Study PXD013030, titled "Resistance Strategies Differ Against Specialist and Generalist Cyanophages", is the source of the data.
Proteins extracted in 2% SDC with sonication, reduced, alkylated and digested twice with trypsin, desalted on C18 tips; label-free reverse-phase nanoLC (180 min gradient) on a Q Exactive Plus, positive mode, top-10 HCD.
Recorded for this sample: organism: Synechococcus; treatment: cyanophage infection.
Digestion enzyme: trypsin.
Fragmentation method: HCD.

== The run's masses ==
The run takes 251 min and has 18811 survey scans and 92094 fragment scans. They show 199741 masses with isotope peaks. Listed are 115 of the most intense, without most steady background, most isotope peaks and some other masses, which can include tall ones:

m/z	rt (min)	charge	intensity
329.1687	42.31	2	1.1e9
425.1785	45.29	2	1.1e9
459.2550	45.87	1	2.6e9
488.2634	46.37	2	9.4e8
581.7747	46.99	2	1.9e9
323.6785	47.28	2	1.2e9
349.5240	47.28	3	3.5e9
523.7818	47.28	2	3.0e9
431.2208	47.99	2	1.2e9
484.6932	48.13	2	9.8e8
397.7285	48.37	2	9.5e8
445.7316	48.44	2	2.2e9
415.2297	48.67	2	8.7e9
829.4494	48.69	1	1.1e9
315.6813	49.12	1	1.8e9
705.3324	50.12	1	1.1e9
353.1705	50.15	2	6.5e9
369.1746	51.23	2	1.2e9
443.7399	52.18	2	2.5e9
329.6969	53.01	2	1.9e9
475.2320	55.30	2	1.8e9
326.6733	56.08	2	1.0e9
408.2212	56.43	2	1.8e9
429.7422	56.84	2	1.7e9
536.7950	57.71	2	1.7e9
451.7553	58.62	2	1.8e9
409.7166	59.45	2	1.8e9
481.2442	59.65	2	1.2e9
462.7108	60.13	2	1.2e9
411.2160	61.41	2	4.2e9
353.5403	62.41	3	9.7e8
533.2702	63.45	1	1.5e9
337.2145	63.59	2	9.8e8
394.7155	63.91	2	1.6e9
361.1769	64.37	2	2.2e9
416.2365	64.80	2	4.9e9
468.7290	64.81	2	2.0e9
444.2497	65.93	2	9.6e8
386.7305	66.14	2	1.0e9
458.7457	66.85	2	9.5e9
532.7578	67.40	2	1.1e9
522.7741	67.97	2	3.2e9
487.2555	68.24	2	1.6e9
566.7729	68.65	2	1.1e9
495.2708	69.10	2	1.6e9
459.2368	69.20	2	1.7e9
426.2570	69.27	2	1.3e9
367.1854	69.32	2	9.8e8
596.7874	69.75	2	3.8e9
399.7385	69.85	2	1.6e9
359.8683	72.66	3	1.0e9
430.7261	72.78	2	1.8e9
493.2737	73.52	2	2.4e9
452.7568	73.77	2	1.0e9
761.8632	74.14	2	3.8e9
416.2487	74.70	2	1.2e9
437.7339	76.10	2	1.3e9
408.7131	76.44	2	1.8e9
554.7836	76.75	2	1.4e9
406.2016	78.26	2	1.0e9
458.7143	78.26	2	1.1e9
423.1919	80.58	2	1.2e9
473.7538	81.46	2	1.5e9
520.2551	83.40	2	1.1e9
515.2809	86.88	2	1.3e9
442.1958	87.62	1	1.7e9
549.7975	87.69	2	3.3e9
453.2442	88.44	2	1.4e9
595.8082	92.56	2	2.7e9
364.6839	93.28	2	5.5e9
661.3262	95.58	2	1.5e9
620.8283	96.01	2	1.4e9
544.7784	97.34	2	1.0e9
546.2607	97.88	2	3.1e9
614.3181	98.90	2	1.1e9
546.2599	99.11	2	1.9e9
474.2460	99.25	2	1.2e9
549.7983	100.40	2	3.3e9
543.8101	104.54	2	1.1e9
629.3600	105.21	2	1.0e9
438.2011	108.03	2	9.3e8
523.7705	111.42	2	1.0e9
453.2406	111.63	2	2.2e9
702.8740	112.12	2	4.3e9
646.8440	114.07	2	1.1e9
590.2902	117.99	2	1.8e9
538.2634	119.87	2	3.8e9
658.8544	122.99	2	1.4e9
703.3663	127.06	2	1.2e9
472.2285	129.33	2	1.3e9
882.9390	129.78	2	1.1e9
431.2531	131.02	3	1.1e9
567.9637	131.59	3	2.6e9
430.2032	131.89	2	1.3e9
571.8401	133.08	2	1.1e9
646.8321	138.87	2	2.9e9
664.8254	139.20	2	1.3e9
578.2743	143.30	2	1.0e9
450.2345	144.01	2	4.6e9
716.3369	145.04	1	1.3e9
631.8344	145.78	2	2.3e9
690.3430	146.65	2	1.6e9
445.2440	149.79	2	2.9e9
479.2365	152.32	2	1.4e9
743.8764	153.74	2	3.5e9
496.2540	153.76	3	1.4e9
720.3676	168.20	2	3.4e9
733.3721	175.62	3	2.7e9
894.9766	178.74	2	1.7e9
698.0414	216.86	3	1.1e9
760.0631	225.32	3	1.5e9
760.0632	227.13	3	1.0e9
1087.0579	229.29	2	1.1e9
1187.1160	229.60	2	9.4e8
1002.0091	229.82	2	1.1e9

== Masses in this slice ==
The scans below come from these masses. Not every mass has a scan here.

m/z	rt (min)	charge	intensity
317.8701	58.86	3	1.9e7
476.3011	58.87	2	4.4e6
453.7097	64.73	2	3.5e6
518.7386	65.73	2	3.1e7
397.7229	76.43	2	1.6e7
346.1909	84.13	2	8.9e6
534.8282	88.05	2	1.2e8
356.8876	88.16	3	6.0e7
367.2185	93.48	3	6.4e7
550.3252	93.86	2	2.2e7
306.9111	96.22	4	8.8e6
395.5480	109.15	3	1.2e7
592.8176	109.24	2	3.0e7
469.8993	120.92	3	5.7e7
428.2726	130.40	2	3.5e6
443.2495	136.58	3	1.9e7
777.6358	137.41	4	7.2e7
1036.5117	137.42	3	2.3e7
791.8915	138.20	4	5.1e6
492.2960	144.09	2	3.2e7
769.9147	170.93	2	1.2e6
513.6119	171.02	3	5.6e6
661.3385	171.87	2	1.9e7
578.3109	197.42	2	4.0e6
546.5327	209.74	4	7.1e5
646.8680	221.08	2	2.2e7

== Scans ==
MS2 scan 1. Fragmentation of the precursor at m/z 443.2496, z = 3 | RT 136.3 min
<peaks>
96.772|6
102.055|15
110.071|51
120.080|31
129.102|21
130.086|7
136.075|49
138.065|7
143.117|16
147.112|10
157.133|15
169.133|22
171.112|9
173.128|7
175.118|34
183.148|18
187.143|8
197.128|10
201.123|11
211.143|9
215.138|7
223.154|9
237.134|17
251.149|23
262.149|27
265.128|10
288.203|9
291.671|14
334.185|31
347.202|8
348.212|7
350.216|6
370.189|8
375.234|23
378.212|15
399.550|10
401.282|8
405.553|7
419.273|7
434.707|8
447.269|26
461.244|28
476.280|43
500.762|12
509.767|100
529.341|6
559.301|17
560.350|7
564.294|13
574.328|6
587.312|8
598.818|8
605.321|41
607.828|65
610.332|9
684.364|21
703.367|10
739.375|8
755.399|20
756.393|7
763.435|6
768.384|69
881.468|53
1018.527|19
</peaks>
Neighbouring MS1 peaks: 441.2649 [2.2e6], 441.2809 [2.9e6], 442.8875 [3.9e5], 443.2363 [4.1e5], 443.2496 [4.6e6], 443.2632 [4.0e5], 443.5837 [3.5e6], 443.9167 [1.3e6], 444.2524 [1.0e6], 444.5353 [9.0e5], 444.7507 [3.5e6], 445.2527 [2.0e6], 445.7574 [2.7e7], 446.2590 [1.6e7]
Ions assigned:
* 509.767 = y8++
* 768.384 = y6
* 607.828 = y10++
* 881.468 = y7
* 110.071 = imm. H
* 136.075 = imm. Y
* 476.280 = y4
* 605.321 = y5
* 175.118 = y1
* 334.185 = int. PVH
* 262.149 = y2
* 447.269 = b4
* 251.149 = int. HL
* 375.234 = y3
* 169.133 = int. PV-CO
* 1018.527 = y8
* 183.148 = a2
* 559.301 = y9++
* 237.134 = int. VH
* 102.055 = imm. E
* 500.762 = y8-H2O++
* 201.123 = int. IS
* 197.128 = int. PV
* 610.332 = int. PVHLY
* 223.154 = int. HL-CO
* 211.143 = b2
* 587.312 = y5-H2O
* 598.818 = y10-H2O++
* 739.375 = int. PVHLYE
* 187.143 = int. TI-CO
* 405.553 = y10+++
* 215.138 = int. TI
* 560.350 = b5
* 419.273 = a4
* 173.128 = int. IS-CO
* 350.216 = int. VHL
Putative peptide: LPVHLYETISR (99%)

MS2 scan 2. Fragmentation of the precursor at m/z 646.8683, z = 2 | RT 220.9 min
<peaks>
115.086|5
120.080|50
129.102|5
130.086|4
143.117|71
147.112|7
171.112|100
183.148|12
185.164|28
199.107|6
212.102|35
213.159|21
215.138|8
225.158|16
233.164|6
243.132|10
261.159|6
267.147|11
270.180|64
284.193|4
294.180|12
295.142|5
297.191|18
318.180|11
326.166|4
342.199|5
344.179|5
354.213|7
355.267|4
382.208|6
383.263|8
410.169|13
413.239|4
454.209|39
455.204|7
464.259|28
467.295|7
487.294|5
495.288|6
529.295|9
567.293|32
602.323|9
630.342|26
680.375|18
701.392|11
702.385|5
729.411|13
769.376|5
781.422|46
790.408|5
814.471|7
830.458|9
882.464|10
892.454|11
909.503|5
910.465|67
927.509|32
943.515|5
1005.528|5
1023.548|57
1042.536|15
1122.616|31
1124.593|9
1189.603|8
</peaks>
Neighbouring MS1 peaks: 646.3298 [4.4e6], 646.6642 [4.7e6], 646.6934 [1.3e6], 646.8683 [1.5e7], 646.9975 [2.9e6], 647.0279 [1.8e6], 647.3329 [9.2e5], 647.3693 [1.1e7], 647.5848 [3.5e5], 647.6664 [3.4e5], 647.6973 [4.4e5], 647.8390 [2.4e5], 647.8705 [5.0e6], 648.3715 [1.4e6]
Ions assigned:
* 171.112 = b2
* 143.117 = a2
* 910.465 = y7
* 270.180 = b3
* 1023.548 = y8
* 120.080 = imm. F
* 781.422 = y6
* 454.209 = y3
* 567.293 = y4
* 1122.616 = y9
* 185.164 = int. VL-CO
* 213.159 = int. VL
* 680.375 = y5
* 294.180 = y2
* 892.454 = y7-H2O
* 243.132 = int. LE
* 215.138 = int. TL
* 383.263 = b4
* 147.112 = y1
* 382.208 = y6-H2O++
* 344.179 = int. LET
* 129.102 = y1-H2O
* 342.199 = int. VLE
* 1005.528 = y8-H2O
* 355.267 = a4
* 130.086 = y1-NH3
Putative peptide: AVVLETLLC[+57.0215]FK (99%)

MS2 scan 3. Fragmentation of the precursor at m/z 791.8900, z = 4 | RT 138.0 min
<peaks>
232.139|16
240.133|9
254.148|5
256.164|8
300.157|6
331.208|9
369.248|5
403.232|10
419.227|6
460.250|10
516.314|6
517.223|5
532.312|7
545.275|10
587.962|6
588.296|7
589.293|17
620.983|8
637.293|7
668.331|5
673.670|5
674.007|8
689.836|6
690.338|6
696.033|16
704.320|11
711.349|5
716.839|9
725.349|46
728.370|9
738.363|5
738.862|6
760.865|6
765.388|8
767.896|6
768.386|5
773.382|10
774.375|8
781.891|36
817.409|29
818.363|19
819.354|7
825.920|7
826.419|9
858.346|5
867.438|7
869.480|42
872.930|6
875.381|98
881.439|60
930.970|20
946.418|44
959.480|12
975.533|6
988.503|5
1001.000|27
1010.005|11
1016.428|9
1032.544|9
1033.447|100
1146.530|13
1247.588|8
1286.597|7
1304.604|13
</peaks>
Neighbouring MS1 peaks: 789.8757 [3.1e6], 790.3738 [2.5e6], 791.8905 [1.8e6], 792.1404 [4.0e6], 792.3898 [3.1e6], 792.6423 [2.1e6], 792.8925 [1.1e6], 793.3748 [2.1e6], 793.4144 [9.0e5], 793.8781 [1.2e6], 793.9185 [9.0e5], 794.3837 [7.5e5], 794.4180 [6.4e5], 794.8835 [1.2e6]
Ions assigned:
* 1033.447 = y10
* 875.381 = y8
* 881.439 = b16++
* 725.349 = b13++
* 946.418 = y9
* 781.891 = b14++
* 817.409 = b15++
* 1001.000 = b19-H2O++
* 930.970 = b17++
* 818.363 = y7
* 589.293 = y5
* 232.139 = y2
* 1146.530 = y11
* 1304.604 = y13
* 959.480 = b18++
* 704.320 = y6
* 1010.005 = b19++
* 545.275 = b15+++
* 773.382 = b14-NH3++
* 460.250 = y4
* 1016.428 = y10-NH3
* 716.839 = b13-NH3++
* 331.208 = y3
* 1247.588 = y12
* 765.388 = b6
* 256.164 = int. AIA
* 620.983 = b17+++
* 674.007 = b19+++ M+1
* 588.296 = b16+++ M+1
* 637.293 = b5
* 1286.597 = y13-H2O
* 872.930 = b16-NH3++
* 690.338 = b12++ M+1
* 975.533 = b8
* 689.836 = b12++
* 587.962 = b16+++
* 300.157 = b2
* 517.223 = y10++
* 673.670 = b19+++
* 858.346 = y8-NH3
Putative peptide: [+57.0215]-IEEHAKPISDSNAIAQVGTISAGNDEEVGR (30%) / IEEH[+57.0215]AKPISDSNAIAQVGTISAGNDEEVGR (20%) / IE[+57.0215]EHAKPISDSNAIAQVGTISAGNDEEVGR (15%) / IEE[+57.0215]HAKPISDSNAIAQVGTISAGNDEEVGR (5%)
The doubt is over which residue is modified.

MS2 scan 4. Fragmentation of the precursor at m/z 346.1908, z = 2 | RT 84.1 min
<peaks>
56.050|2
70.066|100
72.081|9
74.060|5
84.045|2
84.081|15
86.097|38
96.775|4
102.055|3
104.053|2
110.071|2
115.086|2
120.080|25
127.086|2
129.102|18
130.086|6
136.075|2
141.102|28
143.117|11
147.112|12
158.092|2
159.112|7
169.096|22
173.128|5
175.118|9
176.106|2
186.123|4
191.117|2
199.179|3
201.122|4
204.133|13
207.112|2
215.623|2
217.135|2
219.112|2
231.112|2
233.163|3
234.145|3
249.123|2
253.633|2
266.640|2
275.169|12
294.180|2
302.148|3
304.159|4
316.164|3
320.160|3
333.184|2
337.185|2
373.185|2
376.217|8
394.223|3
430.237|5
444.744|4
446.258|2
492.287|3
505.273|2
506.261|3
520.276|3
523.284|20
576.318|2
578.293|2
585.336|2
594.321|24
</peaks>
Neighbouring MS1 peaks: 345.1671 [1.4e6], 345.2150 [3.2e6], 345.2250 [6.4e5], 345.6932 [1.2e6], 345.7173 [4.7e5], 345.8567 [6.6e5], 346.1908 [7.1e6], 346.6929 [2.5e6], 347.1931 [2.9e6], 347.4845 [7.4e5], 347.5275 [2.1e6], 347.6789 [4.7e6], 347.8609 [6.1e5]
Ions assigned:
* 70.066 = imm. P
* 141.102 = a2
* 120.080 = imm. F
* 594.321 = y6
* 169.096 = b2
* 523.284 = y5
* 129.102 = y1-H2O
* 84.081 = imm. K-NH3
* 204.133 = y2
* 147.112 = y1
* 275.169 = y3
* 376.217 = y4
* 130.086 = y1-NH3
* 74.060 = imm. T
* 186.123 = y2-H2O
* 506.261 = y5-NH3
* 320.160 = int. AFT
* 302.148 = int. AFT-H2O
* 316.164 = b3
* 505.273 = y5-H2O
* 249.123 = int. FT
* 337.185 = precursor-H2O++
* 231.112 = int. FT-H2O
* 219.112 = int. AF
* 253.633 = y5-NH3++
* 191.117 = int. AF-CO
Putative peptide: PAFTAGK (99%)

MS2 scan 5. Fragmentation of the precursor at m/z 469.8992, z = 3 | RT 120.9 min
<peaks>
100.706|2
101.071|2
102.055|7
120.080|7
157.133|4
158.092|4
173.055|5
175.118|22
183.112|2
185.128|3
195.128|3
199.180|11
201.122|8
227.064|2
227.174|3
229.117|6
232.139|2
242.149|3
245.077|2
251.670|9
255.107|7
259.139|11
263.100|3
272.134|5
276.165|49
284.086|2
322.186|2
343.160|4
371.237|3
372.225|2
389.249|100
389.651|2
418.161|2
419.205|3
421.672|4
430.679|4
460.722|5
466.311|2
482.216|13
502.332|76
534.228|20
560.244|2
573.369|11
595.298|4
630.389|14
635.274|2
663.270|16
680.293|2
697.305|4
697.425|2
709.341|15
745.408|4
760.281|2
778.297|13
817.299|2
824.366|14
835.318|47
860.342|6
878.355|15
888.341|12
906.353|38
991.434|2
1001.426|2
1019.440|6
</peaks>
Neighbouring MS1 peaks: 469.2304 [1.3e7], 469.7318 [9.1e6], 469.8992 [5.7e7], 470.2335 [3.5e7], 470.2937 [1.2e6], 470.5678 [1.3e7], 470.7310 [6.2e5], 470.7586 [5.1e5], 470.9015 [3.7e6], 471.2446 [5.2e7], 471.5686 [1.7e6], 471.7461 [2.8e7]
Ions assigned: -
Putative peptide: unidentified

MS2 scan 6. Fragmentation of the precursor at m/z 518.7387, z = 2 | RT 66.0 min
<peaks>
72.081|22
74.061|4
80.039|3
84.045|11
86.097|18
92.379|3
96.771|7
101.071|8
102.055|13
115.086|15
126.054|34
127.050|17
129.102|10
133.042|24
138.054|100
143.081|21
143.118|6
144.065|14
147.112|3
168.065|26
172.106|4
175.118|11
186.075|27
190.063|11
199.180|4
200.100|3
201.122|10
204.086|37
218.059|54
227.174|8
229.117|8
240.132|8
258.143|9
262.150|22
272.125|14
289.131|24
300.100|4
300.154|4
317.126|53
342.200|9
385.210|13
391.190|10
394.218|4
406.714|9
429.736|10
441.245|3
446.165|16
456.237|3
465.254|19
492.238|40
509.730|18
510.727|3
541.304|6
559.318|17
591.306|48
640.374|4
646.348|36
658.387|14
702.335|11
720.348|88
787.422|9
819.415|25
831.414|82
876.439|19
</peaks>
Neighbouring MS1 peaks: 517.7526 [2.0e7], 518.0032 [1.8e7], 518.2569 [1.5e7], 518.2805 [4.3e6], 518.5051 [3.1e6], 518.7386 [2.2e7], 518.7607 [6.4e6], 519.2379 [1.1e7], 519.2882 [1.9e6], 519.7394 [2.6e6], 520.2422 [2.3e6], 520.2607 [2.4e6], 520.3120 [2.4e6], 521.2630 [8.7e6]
Ions assigned:
* 720.348 = y6
* 218.059 = b2
* 317.126 = b3
* 591.306 = y5
* 492.238 = y4
* 819.415 = y7
* 289.131 = a3
* 133.042 = a1
* 262.150 = y2
* 72.081 = imm. V
* 876.439 = y8
* 509.730 = precursor-H2O++
* 446.165 = b4
* 102.055 = imm. E
* 175.118 = y1
* 84.045 = imm. E-H2O
* 702.335 = y6-H2O
* 190.063 = a2
* 201.122 = int. VT
* 391.190 = y3
* 229.117 = int. VE
* 74.061 = imm. T
Putative peptide: C[+57.0215]GVEVTESR (99%)

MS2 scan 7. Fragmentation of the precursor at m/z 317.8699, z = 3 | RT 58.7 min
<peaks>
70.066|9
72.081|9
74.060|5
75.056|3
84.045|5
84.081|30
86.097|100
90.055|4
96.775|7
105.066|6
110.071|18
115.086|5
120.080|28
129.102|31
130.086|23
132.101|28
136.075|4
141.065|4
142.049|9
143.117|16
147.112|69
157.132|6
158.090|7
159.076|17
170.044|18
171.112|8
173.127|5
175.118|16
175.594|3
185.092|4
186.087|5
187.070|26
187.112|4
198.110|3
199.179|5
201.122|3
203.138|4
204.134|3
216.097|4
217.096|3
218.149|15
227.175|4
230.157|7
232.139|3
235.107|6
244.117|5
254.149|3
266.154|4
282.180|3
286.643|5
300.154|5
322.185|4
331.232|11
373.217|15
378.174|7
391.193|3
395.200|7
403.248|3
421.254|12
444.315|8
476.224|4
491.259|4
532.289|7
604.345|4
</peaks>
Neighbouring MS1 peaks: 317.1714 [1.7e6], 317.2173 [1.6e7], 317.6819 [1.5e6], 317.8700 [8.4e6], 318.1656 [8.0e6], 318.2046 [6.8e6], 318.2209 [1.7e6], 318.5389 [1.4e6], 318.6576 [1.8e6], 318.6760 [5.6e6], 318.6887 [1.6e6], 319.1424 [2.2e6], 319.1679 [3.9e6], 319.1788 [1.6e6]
Ions assigned:
* 86.097 = imm. L/I
* 147.112 = y1
* 129.102 = y1-H2O
* 84.081 = imm. K-NH3
* 130.086 = y1-NH3
* 110.071 = imm. H
* 218.149 = y2
* 331.232 = y3
* 444.315 = y4
* 378.174 = b3-NH3
* 395.200 = b3
* 74.060 = y1++
* 84.045 = imm. E-H2O
* 491.259 = b4-NH3
* 604.345 = b5-NH3
* 403.248 = b7++
* 201.122 = y2-NH3
Putative peptide: KEHILLAK (98%)

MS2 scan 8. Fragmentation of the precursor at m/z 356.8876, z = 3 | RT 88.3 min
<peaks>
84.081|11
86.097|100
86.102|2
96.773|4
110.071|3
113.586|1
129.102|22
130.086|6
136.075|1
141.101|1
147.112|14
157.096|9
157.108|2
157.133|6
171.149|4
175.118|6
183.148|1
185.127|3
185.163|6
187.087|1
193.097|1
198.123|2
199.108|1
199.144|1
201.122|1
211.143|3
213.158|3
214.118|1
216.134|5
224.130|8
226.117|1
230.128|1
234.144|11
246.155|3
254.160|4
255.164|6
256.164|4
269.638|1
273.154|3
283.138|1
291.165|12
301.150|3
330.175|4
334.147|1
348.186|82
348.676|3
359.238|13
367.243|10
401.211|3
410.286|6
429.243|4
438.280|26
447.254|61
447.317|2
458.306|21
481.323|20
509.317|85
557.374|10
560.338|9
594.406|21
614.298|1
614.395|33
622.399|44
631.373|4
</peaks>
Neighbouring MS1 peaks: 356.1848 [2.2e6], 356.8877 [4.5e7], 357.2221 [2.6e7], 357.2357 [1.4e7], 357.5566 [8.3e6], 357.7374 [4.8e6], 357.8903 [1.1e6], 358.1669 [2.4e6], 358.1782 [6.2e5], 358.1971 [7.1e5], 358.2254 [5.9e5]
Ions assigned:
* 86.097 = imm. L/I
* 509.317 = b5
* 348.186 = y4
* 447.254 = y5
* 622.399 = b6
* 438.280 = b4
* 129.102 = y1-H2O
* 594.406 = a6
* 481.323 = a5
* 147.112 = y1
* 291.165 = y3
* 234.144 = y2
* 84.081 = imm. K-NH3
* 367.243 = b3
* 157.096 = int. VG
* 560.338 = y6
* 224.130 = y5++
* 157.133 = int. LA-CO
* 175.118 = b3-H2O++
* 185.163 = int. IV-CO
* 410.286 = a4
* 255.164 = b5++
* 130.086 = y1-NH3
* 216.134 = y2-H2O
* 330.175 = y4-H2O
* 256.164 = int. LAA
* 631.373 = y7
* 429.243 = y5-H2O
* 254.160 = b2
* 211.143 = int. PL
* 185.127 = int. LA
* 213.158 = int. IV
* 246.155 = b5-H2O++
* 273.154 = y3-H2O
* 301.150 = int. VGGS
* 214.118 = int. VGG
* 183.148 = int. PL-CO
Putative peptide: RPLAAIVGGSK (99%)

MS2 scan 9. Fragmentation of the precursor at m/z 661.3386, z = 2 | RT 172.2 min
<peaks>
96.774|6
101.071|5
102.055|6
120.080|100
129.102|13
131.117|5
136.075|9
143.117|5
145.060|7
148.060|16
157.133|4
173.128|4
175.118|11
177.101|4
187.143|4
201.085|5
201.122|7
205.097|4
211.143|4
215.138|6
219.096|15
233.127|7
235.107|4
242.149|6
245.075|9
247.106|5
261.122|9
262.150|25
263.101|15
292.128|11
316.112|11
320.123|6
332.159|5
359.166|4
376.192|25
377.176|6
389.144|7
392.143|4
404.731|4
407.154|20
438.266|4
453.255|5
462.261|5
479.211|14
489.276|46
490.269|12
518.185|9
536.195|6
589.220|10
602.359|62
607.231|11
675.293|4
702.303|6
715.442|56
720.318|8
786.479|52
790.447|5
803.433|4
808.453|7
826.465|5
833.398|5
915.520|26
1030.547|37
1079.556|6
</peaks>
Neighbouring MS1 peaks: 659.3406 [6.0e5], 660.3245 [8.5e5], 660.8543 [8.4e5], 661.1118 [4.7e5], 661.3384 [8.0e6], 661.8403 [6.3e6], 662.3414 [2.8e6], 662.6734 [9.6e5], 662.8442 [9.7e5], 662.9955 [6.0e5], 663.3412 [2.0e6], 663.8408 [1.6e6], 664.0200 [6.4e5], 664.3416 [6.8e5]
Ions assigned:
* 120.080 = imm. F
* 602.359 = y5
* 715.442 = y6
* 786.479 = y7
* 489.276 = y4
* 1030.547 = y9
* 915.520 = y8
* 262.150 = y2
* 376.192 = y3
* 407.154 = b4
* 263.101 = int. FD
* 175.118 = y1
* 292.128 = b3
* 316.112 = int. DEA
* 607.231 = b6
* 589.220 = b6-H2O
* 245.075 = int. DE
* 518.185 = b5-H2O
* 720.318 = b7
* 389.144 = b4-H2O
* 145.060 = b2
* 320.123 = int. GFD
* 102.055 = imm. E
* 702.303 = b7-H2O
* 536.195 = b5
* 833.398 = b8
* 201.085 = int. EA
* 392.143 = int. FDE
* 177.101 = int. GF-CO
* 235.107 = int. FD-CO
* 205.097 = int. GF
* 359.166 = y3-NH3
Putative peptide: SGFDEALLLNSR (99%)

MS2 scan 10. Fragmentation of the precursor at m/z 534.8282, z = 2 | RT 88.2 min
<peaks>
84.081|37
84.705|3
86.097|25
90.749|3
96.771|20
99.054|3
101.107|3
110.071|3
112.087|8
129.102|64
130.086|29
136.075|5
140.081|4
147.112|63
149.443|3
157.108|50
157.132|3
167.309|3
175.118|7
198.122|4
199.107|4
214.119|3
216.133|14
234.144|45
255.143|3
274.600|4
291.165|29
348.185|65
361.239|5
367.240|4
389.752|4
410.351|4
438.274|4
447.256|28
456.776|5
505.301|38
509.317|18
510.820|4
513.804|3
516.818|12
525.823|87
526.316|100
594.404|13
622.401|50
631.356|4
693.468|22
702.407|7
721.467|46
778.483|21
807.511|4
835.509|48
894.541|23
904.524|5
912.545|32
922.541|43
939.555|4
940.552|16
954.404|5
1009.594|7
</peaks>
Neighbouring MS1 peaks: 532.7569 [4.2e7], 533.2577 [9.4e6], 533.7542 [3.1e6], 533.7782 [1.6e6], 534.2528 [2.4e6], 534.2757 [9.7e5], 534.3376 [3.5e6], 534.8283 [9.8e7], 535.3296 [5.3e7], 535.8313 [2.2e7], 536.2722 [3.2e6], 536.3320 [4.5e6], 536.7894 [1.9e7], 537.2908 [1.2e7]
Same neutral mass as scan 8, in a different charge state and at about the same time. Shared peaks include scan 8's b3, b5, b6, y1, y2, y3, y4 and y5.
Ions assigned:
* 526.316 = precursor-NH3++
* 525.823 = precursor-H2O++
* 348.185 = y4
* 129.102 = y1-H2O
* 147.112 = y1
* 622.401 = b6
* 835.509 = b9
* 721.467 = b7
* 234.144 = y2
* 922.541 = b10
* 84.081 = imm. K-NH3
* 912.545 = y10
* 130.086 = y1-NH3
* 291.165 = y3
* 447.256 = y5
* 86.097 = imm. L/I
* 894.541 = y10-H2O
* 693.468 = a7
* 778.483 = b8
* 509.317 = b5
* 216.133 = y2-H2O
* 594.404 = a6
* 112.087 = imm. R-NH3
* 702.407 = y8
* 361.239 = b7++
* 904.524 = b10-H2O
* 456.776 = y10++
* 367.240 = b3
* 389.752 = b8++
* 807.511 = a9
* 214.119 = int. VGG
* 101.107 = imm. K
Putative peptide: RPLAAIVGGSK (99%)

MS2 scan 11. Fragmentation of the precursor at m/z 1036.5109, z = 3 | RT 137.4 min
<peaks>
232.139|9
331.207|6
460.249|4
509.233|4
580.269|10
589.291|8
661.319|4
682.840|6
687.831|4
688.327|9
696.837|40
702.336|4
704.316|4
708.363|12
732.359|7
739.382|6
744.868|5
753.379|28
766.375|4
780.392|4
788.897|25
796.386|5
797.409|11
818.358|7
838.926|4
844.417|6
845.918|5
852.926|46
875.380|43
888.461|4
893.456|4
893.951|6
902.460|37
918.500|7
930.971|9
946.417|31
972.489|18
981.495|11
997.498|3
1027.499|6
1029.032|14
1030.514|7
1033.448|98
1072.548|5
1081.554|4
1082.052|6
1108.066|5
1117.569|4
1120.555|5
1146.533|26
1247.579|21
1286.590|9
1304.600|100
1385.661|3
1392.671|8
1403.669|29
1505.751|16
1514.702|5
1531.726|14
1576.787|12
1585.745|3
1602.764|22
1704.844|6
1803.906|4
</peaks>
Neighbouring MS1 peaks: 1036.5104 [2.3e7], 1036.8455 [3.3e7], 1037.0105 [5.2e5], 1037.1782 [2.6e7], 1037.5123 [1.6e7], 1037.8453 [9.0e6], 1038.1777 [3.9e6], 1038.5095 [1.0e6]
Ions assigned:
* 1304.600 = y13
* 1033.448 = y10
* 852.926 = b16++
* 875.380 = y8
* 696.837 = b13++
* 902.460 = b17++
* 946.417 = y9
* 1403.669 = y14
* 753.379 = b14++
* 1146.533 = y11
* 788.897 = b15++
* 1602.764 = y16
* 1247.579 = y12
* 972.489 = b19-H2O++
* 1505.751 = b14
* 1029.032 = b20-H2O++
* 1531.726 = y15
* 708.363 = b6
* 1576.787 = b15
* 981.495 = b19++
* 580.269 = b5
* 1286.590 = y13-H2O
* 688.327 = b13-NH3++
* 232.139 = y2
* 930.971 = b18++
* 1392.671 = b13
* 589.291 = y5
* 818.358 = y7
* 918.500 = b8
* 1082.052 = b21++ M+1
* 331.207 = y3
* 1704.844 = b16
* 893.951 = y18++
* 844.417 = b16-NH3++
* 1120.555 = b10
* 1072.548 = b21-H2O++
* 744.868 = b14-NH3++
* 1514.702 = y15-NH3
* 1108.066 = b22-H2O++
* 687.831 = b13-H2O++
* 1081.554 = b21++
* 780.392 = b15-NH3++
* 893.456 = b17-H2O++
* 1803.906 = b17
* 702.336 = y14++
* 509.233 = b4
* 704.316 = y6
* 460.249 = y4
* 661.319 = b12++
* 1585.745 = y16-NH3
* 1385.661 = y14-H2O
Putative peptide: IEEHAKPISDSNAIAQVGTISAGNDEEVGR (99%)

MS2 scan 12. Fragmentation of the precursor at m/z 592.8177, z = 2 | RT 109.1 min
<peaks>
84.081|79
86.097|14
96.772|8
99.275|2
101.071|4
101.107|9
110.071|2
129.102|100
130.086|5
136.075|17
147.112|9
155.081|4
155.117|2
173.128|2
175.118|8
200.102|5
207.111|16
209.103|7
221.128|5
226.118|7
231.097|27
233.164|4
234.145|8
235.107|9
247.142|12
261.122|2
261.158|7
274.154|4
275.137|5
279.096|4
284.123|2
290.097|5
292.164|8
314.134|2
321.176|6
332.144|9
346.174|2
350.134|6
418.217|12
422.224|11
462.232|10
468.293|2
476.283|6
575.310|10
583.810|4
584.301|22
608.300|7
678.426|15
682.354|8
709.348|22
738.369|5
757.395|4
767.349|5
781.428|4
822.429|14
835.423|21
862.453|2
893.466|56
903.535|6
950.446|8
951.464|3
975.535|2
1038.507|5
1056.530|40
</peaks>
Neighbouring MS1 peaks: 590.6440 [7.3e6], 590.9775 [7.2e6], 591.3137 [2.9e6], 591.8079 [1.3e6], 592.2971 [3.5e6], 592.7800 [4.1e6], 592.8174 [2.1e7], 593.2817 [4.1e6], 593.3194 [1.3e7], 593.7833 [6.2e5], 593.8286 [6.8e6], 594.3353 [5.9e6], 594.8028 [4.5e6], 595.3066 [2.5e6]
Ions assigned:
* 129.102 = y1-H2O
* 84.081 = imm. K-NH3
* 893.466 = y8
* 1056.530 = y9
* 584.301 = precursor-NH3++
* 709.348 = y6
* 136.075 = imm. Y
* 822.429 = y7
* 86.097 = imm. L/I
* 422.224 = y4
* 147.112 = y1
* 101.107 = a1
* 292.164 = b2
* 234.145 = y2
* 608.300 = y5
* 321.176 = y3
* 476.283 = b4
* 130.086 = y1-NH3
* 275.137 = b2-NH3
* 274.154 = b2-H2O
* 583.810 = precursor-H2O++
* 346.174 = b3-NH3
Putative peptide: KYAITWTSSK (99%)

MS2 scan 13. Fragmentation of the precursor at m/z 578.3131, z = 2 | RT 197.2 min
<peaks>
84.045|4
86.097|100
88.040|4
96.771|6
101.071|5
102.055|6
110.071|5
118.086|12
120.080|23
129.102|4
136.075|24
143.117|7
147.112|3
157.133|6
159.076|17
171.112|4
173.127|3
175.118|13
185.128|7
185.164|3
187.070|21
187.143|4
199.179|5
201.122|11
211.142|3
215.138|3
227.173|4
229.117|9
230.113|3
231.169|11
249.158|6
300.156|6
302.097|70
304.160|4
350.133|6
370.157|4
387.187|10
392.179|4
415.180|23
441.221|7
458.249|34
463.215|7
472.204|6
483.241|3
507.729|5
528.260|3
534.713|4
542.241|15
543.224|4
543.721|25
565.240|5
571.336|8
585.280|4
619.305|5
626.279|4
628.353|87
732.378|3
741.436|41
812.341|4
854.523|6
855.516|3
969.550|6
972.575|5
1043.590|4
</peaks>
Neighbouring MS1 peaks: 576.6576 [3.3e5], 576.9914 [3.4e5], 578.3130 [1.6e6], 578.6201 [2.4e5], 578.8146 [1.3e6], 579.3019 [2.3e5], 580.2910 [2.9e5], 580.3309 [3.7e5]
Ions assigned:
* 86.097 = imm. L/I
* 628.353 = y5
* 302.097 = b3
* 741.436 = y6
* 458.249 = y3
* 415.180 = b4
* 187.070 = b2
* 159.076 = a2
* 175.118 = y1
* 201.122 = int. DL-CO
* 387.187 = a4
* 229.117 = int. DL
* 571.336 = y4
* 441.221 = y3-NH3
* 143.117 = int. IG-CO
* 854.523 = y7
* 300.156 = int. ADL
* 969.550 = y8
* 199.179 = int. LI-CO
* 227.173 = int. LI
* 88.040 = a1
* 171.112 = int. IG
* 585.280 = b6
* 528.260 = b5
* 211.142 = int. IP
Putative peptide: DADLIGIPWR (99%)

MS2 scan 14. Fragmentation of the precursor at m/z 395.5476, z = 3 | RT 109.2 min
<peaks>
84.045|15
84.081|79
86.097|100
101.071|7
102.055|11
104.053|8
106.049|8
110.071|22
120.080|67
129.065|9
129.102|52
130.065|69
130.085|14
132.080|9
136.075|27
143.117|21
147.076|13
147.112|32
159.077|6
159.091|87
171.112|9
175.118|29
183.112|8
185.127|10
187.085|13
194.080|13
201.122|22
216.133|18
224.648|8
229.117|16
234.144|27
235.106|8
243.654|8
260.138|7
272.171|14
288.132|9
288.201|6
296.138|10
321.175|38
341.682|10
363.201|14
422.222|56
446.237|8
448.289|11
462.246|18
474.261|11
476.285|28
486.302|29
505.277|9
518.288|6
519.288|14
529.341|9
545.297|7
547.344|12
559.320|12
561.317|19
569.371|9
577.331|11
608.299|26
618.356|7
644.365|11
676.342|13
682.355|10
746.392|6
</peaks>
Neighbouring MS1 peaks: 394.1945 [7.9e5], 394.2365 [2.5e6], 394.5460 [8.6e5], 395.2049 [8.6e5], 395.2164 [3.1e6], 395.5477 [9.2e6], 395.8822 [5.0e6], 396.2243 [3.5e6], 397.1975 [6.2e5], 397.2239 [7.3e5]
Same neutral mass as scan 12, at another charge and at about the same time. Shared peaks include scan 12's b4, y1, y2, y3, y4 and y5.
Ions assigned:
* 86.097 = imm. L/I
* 159.091 = imm. W
* 84.081 = imm. K-NH3
* 422.222 = y4
* 129.102 = y1-H2O
* 321.175 = y3
* 147.112 = y1
* 476.285 = b4
* 136.075 = imm. Y
* 234.144 = y2
* 608.299 = y5
* 216.133 = y2-H2O
* 130.085 = y1-NH3
* 363.201 = b3
* 559.320 = b5-H2O
* 448.289 = a4
* 577.331 = b5
* 296.138 = y5-NH3++
Putative peptide: KYAITWTSSK (99%)

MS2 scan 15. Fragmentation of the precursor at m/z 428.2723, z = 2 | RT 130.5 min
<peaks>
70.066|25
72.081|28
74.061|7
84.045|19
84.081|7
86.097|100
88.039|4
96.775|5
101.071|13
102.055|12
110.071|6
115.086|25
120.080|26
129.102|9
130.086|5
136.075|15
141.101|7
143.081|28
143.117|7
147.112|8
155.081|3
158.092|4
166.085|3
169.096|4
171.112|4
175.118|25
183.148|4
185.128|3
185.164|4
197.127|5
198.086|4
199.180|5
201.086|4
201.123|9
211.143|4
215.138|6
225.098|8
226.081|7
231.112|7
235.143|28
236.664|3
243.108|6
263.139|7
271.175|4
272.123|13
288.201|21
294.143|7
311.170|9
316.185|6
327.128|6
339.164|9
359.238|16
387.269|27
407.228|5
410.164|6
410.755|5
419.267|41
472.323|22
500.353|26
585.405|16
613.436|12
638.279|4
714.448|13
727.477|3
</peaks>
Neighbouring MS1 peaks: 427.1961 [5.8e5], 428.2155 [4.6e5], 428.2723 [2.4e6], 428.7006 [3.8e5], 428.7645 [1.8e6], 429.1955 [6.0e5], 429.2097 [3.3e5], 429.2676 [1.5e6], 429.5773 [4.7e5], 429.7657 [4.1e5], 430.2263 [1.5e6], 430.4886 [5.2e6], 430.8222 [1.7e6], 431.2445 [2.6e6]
Ions assigned:
* 86.097 = imm. L/I
* 419.267 = precursor-H2O++
* 72.081 = imm. V
* 387.269 = y3
* 500.353 = y4
* 175.118 = y1
* 288.201 = y2
* 84.045 = imm. Q-NH3
* 101.071 = a1
* 613.436 = y5
* 339.164 = b3-NH3
* 225.098 = b2-H2O
* 226.081 = b2-NH3
* 243.108 = b2
* 158.092 = y1-NH3
* 271.175 = y2-NH3
* 727.477 = y6
Putative peptide: QNILVLR (99%)

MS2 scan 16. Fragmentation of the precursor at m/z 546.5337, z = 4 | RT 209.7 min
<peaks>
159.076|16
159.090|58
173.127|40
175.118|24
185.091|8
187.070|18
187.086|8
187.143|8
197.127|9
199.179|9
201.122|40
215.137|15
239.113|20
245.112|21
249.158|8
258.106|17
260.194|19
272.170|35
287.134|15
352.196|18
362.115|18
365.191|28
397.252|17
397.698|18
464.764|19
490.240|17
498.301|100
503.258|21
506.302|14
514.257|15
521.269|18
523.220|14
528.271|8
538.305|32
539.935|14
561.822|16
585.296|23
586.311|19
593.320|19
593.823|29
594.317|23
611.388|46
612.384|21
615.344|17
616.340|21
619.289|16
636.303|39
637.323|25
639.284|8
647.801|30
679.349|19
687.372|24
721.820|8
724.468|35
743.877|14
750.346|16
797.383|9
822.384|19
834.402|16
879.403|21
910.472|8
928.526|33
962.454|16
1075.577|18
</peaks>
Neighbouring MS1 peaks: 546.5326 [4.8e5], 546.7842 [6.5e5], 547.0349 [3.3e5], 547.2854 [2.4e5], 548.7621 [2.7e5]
Ions assigned:
* 498.301 = y4
* 159.090 = imm. W
* 611.388 = y5
* 636.303 = b6
* 724.468 = y6
* 928.526 = y8
* 538.305 = y9++
* 647.801 = b12-H2O++
* 365.191 = b3
* 879.403 = b8
* 239.113 = int. TH
* 593.320 = y10-H2O++
* 260.194 = y2
* 822.384 = b7
* 464.764 = y8++
* 1075.577 = y9
* 352.196 = int. ITH
* 397.252 = y3
* 159.076 = int. GT
* 962.454 = b17++
* 834.402 = b15-H2O++
* 287.134 = int. GTQ
* 215.137 = int. IT
* 506.302 = y9-CH4SO++
* 197.127 = int. IT-H2O
* 187.143 = int. IT-CO
Putative peptide: LNHVGDWGTQFGM[+15.9949]LITHLK (99%)

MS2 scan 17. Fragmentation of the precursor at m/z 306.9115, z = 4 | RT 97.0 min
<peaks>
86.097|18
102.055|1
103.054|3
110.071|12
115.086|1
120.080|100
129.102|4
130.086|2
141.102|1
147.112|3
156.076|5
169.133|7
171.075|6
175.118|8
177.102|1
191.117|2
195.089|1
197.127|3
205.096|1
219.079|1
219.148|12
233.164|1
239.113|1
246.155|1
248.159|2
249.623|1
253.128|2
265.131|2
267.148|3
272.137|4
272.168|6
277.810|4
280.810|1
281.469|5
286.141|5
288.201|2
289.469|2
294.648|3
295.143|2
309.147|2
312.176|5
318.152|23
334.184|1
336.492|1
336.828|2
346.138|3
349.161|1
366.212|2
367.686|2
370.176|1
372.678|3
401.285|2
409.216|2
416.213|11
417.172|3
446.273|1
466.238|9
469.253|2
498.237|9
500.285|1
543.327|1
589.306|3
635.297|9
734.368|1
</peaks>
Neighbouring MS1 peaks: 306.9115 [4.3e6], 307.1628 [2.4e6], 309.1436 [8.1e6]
Ions assigned:
* 120.080 = imm. F
* 318.152 = y5++
* 110.071 = imm. H
* 416.213 = y7++
* 498.237 = y4
* 635.297 = y5
* 175.118 = y1
* 169.133 = int. VP-CO
* 312.176 = y2
* 277.810 = y7+++
* 267.148 = a2
* 197.127 = int. VP
* 367.686 = y6++
* 295.143 = b2
* 366.212 = a3
* 309.147 = y5-H2O++
* 734.368 = y6
* 102.055 = imm. E
* 334.184 = int. PVH
* 249.623 = y4++
Putative peptide: FFVPVHGEHR (99%)

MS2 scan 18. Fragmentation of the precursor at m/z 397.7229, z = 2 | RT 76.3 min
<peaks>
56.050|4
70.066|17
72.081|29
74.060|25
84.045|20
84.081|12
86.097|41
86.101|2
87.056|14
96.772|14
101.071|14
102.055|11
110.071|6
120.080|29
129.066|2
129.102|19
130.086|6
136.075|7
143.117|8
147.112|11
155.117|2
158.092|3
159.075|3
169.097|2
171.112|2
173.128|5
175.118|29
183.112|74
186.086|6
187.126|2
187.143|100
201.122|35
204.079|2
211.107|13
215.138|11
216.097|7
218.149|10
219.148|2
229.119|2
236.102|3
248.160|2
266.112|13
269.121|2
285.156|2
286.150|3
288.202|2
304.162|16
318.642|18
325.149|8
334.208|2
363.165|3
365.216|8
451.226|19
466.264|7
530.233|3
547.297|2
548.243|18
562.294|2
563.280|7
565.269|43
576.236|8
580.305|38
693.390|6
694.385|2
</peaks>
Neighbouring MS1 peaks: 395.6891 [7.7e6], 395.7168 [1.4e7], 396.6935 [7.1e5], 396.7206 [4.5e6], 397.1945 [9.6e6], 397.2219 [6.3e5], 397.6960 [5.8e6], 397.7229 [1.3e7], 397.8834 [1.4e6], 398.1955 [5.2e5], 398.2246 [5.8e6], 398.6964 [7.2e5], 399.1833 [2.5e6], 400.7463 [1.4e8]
Ions assigned:
* 187.143 = a2
* 86.097 = imm. L/I
* 580.305 = y5
* 201.122 = y2-NH3
* 120.080 = imm. F
* 74.060 = a1
* 129.102 = y1-H2O
* 87.056 = imm. N
* 84.081 = imm. K-NH3
* 215.138 = b2
* 147.112 = y1
* 218.149 = y2
* 365.216 = y3
* 216.097 = int. NT
* 563.280 = y5-NH3
* 466.264 = y4
* 130.086 = y1-NH3
* 693.390 = y6
* 363.165 = int. NTF
* 562.294 = y5-H2O
Putative peptide: TLNTFAK (99%)

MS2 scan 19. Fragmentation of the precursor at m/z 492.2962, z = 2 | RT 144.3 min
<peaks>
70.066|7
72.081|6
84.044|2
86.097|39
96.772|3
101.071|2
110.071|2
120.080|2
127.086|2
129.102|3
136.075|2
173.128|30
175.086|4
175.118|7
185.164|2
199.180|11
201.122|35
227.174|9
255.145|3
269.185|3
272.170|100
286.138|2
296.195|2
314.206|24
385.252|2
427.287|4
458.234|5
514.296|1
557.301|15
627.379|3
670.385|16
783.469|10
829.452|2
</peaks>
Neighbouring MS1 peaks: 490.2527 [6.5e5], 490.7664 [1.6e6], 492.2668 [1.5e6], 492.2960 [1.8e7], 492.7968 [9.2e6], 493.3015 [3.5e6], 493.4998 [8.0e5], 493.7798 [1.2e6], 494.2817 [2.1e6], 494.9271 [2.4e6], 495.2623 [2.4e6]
Ions assigned:
* 272.170 = y2
* 86.097 = imm. L/I
* 201.122 = b2
* 173.128 = a2
* 314.206 = b3
* 670.385 = y6
* 557.301 = y5
* 199.180 = int. LL-CO
* 783.469 = y7
* 227.174 = int. LL
* 175.118 = y1
* 70.066 = imm. P
* 72.081 = imm. V
* 458.234 = y4
* 427.287 = b4
* 255.145 = y2-NH3
* 296.195 = b3-H2O
* 286.138 = int. VAD
Putative peptide: SLLLVADPR (99%)

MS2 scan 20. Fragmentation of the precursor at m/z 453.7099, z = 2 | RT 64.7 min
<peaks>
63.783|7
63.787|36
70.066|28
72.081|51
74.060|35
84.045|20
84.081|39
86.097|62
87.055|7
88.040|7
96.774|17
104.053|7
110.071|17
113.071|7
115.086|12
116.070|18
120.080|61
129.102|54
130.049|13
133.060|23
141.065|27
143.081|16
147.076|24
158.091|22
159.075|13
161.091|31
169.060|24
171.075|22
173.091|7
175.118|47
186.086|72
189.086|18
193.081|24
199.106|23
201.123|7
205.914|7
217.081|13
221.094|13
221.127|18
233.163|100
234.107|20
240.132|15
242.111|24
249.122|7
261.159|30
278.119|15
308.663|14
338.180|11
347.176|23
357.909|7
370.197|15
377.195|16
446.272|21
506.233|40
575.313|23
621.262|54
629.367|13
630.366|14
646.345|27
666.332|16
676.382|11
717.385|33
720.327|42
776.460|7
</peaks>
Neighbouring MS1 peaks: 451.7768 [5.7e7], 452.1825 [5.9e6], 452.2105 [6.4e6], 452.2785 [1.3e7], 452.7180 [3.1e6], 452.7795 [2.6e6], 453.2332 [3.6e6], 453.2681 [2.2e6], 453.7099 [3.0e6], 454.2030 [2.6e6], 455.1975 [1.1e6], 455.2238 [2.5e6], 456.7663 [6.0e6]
Ions assigned:
* 186.086 = b2
* 621.262 = y5
* 72.081 = imm. V
* 175.118 = y1
* 720.327 = y6
* 506.233 = y4
* 169.060 = b2-NH3
* 158.091 = a2
* 84.045 = imm. E-H2O
* 377.195 = y3
* 87.055 = imm. N
* 88.040 = imm. D
* 104.053 = imm. M
Putative peptide: ANVDEAMR isolated at M+1 (99%)

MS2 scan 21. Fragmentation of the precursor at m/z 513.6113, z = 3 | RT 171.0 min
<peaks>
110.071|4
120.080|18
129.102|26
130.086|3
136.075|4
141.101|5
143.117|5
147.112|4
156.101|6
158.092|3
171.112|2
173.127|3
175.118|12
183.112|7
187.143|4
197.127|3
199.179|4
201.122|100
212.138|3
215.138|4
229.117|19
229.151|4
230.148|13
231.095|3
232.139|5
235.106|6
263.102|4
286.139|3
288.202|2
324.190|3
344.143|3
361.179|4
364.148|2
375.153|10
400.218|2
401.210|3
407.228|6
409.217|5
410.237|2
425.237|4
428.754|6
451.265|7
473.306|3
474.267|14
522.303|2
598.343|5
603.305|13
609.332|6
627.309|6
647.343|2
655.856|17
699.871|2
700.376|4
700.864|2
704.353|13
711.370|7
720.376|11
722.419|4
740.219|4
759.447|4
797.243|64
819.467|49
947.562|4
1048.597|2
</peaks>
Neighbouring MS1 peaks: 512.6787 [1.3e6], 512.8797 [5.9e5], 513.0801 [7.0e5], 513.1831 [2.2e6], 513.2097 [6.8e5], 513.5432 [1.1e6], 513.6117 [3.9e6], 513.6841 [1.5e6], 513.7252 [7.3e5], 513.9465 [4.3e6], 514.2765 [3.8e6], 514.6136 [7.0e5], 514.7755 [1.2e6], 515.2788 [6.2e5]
Ions assigned:
* 201.122 = a2
* 819.467 = y7
* 229.117 = b2
* 120.080 = imm. F
* 655.856 = y11++
* 474.267 = int. FTKP
* 230.148 = int. TK
* 175.118 = y1
* 720.376 = y12++
* 711.370 = y12-H2O++
* 235.106 = int. SF
* 609.332 = y5
* 409.217 = y3
* 598.343 = y10++
* 263.102 = int. DF
* 722.419 = y6
* 947.562 = y8
* 344.143 = b3
* 212.138 = int. TK-H2O
* 158.092 = y1-NH3
* 364.148 = int. DFT
* 410.237 = y7++
* 647.343 = y11-NH3++
* 522.303 = y4
Putative peptide: VEDFTKPLSLSFR (99%)

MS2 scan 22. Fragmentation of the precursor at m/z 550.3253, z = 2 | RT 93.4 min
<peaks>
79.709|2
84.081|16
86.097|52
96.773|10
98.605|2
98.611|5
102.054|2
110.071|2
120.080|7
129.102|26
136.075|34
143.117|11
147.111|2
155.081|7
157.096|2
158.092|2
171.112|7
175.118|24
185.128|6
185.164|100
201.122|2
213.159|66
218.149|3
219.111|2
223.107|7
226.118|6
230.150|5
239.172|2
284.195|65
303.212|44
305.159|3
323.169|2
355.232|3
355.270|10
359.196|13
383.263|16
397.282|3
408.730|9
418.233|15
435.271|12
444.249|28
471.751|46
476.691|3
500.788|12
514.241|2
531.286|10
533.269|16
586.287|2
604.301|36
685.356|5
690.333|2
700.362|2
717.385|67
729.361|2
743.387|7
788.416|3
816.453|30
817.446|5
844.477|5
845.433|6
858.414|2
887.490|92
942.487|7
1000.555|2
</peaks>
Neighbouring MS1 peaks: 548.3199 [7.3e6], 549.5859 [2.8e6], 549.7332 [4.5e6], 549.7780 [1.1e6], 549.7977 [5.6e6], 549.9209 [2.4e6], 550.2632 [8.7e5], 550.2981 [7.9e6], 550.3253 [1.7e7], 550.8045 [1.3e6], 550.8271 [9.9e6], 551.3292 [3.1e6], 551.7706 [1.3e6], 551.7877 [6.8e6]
Ions assigned:
* 185.164 = a2
* 887.490 = y8
* 717.385 = y6
* 213.159 = b2
* 284.195 = b3
* 86.097 = imm. L/I
* 303.212 = y2
* 604.301 = y5
* 816.453 = y7
* 444.249 = y8++
* 175.118 = y1
* 383.263 = b4
* 533.269 = y4
* 84.081 = imm. K-NH3
* 359.196 = y6++
* 500.788 = y9++
* 143.117 = int. AV-CO
* 355.270 = a4
* 408.730 = y7++
* 171.112 = int. AV
* 185.128 = int. IA
* 355.232 = int. AVLA
* 397.282 = int. IAVL
* 158.092 = y1-NH3
* 586.287 = y5-H2O
* 700.362 = y6-NH3
Putative peptide: VIAVLADDKR (99%)

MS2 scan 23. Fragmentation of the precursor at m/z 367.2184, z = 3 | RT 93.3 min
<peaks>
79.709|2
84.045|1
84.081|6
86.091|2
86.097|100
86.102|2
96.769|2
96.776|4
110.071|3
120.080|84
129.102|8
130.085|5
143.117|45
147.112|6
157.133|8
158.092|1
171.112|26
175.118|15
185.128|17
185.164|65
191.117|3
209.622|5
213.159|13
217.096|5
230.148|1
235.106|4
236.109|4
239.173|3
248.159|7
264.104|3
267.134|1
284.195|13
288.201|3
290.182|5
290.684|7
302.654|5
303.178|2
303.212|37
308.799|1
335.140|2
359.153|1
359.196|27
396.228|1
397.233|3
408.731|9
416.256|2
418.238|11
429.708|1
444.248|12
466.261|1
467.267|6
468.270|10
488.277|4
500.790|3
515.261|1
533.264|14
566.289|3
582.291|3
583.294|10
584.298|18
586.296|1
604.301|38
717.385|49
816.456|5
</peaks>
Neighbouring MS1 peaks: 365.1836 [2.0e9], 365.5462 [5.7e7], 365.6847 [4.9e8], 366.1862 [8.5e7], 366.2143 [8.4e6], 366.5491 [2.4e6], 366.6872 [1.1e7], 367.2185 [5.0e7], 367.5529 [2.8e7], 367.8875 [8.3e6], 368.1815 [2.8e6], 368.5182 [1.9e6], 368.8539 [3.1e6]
Same neutral mass as scan 22, in a different charge state and at about the same time. Recurring here: scan 22's y4, y5, y6, y6++, y7, y7++, y8++ and y9++.
Ions assigned:
* 86.097 = imm. L/I
* 185.164 = a2
* 717.385 = y6
* 143.117 = int. AV-CO
* 604.301 = y5
* 303.212 = y2
* 359.196 = y6++
* 171.112 = int. AV
* 185.128 = int. IA
* 175.118 = y1
* 533.264 = y4
* 284.195 = b3
* 213.159 = b2
* 444.248 = y8++
* 418.238 = y3
* 408.731 = y7++
* 157.133 = int. IA-CO
* 84.081 = imm. K-NH3
* 816.456 = y7
* 209.622 = y3++
* 302.654 = y5++
* 500.790 = y9++
* 267.134 = y4++
* 158.092 = y1-NH3
* 359.153 = int. DDK
* 586.296 = y5-H2O
Putative peptide: VIAVLADDKR (99%)

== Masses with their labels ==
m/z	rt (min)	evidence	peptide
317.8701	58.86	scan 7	KEHILLAK
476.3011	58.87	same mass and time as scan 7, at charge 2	KEHILLAK
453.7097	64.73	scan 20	ANVDEAMR isolated at M+1
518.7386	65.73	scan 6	C[+57.0215]GVEVTESR
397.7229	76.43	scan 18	TLNTFAK
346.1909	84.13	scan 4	PAFTAGK
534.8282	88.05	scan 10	RPLAAIVGGSK
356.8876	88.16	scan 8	RPLAAIVGGSK
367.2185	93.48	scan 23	VIAVLADDKR
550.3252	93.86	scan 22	VIAVLADDKR
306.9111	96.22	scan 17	FFVPVHGEHR
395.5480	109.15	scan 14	KYAITWTSSK
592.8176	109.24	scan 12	KYAITWTSSK
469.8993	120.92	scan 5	unknown
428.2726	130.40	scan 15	QNILVLR
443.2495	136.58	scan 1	LPVHLYETISR
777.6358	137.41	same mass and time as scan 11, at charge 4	IEEHAKPISDSNAIAQVGTISAGNDEEVGR
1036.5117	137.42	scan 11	IEEHAKPISDSNAIAQVGTISAGNDEEVGR
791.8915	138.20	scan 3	[+57.0215]-IEEHAKPISDSNAIAQVGTISAGNDEEVGR (only a guess)
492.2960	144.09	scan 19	SLLLVADPR
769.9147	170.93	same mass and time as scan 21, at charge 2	VEDFTKPLSLSFR
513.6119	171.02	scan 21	VEDFTKPLSLSFR
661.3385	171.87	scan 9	SGFDEALLLNSR
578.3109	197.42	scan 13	DADLIGIPWR
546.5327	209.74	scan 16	LNHVGDWGTQFGM[+15.9949]LITHLK
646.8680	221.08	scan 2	AVVLETLLC[+57.0215]FK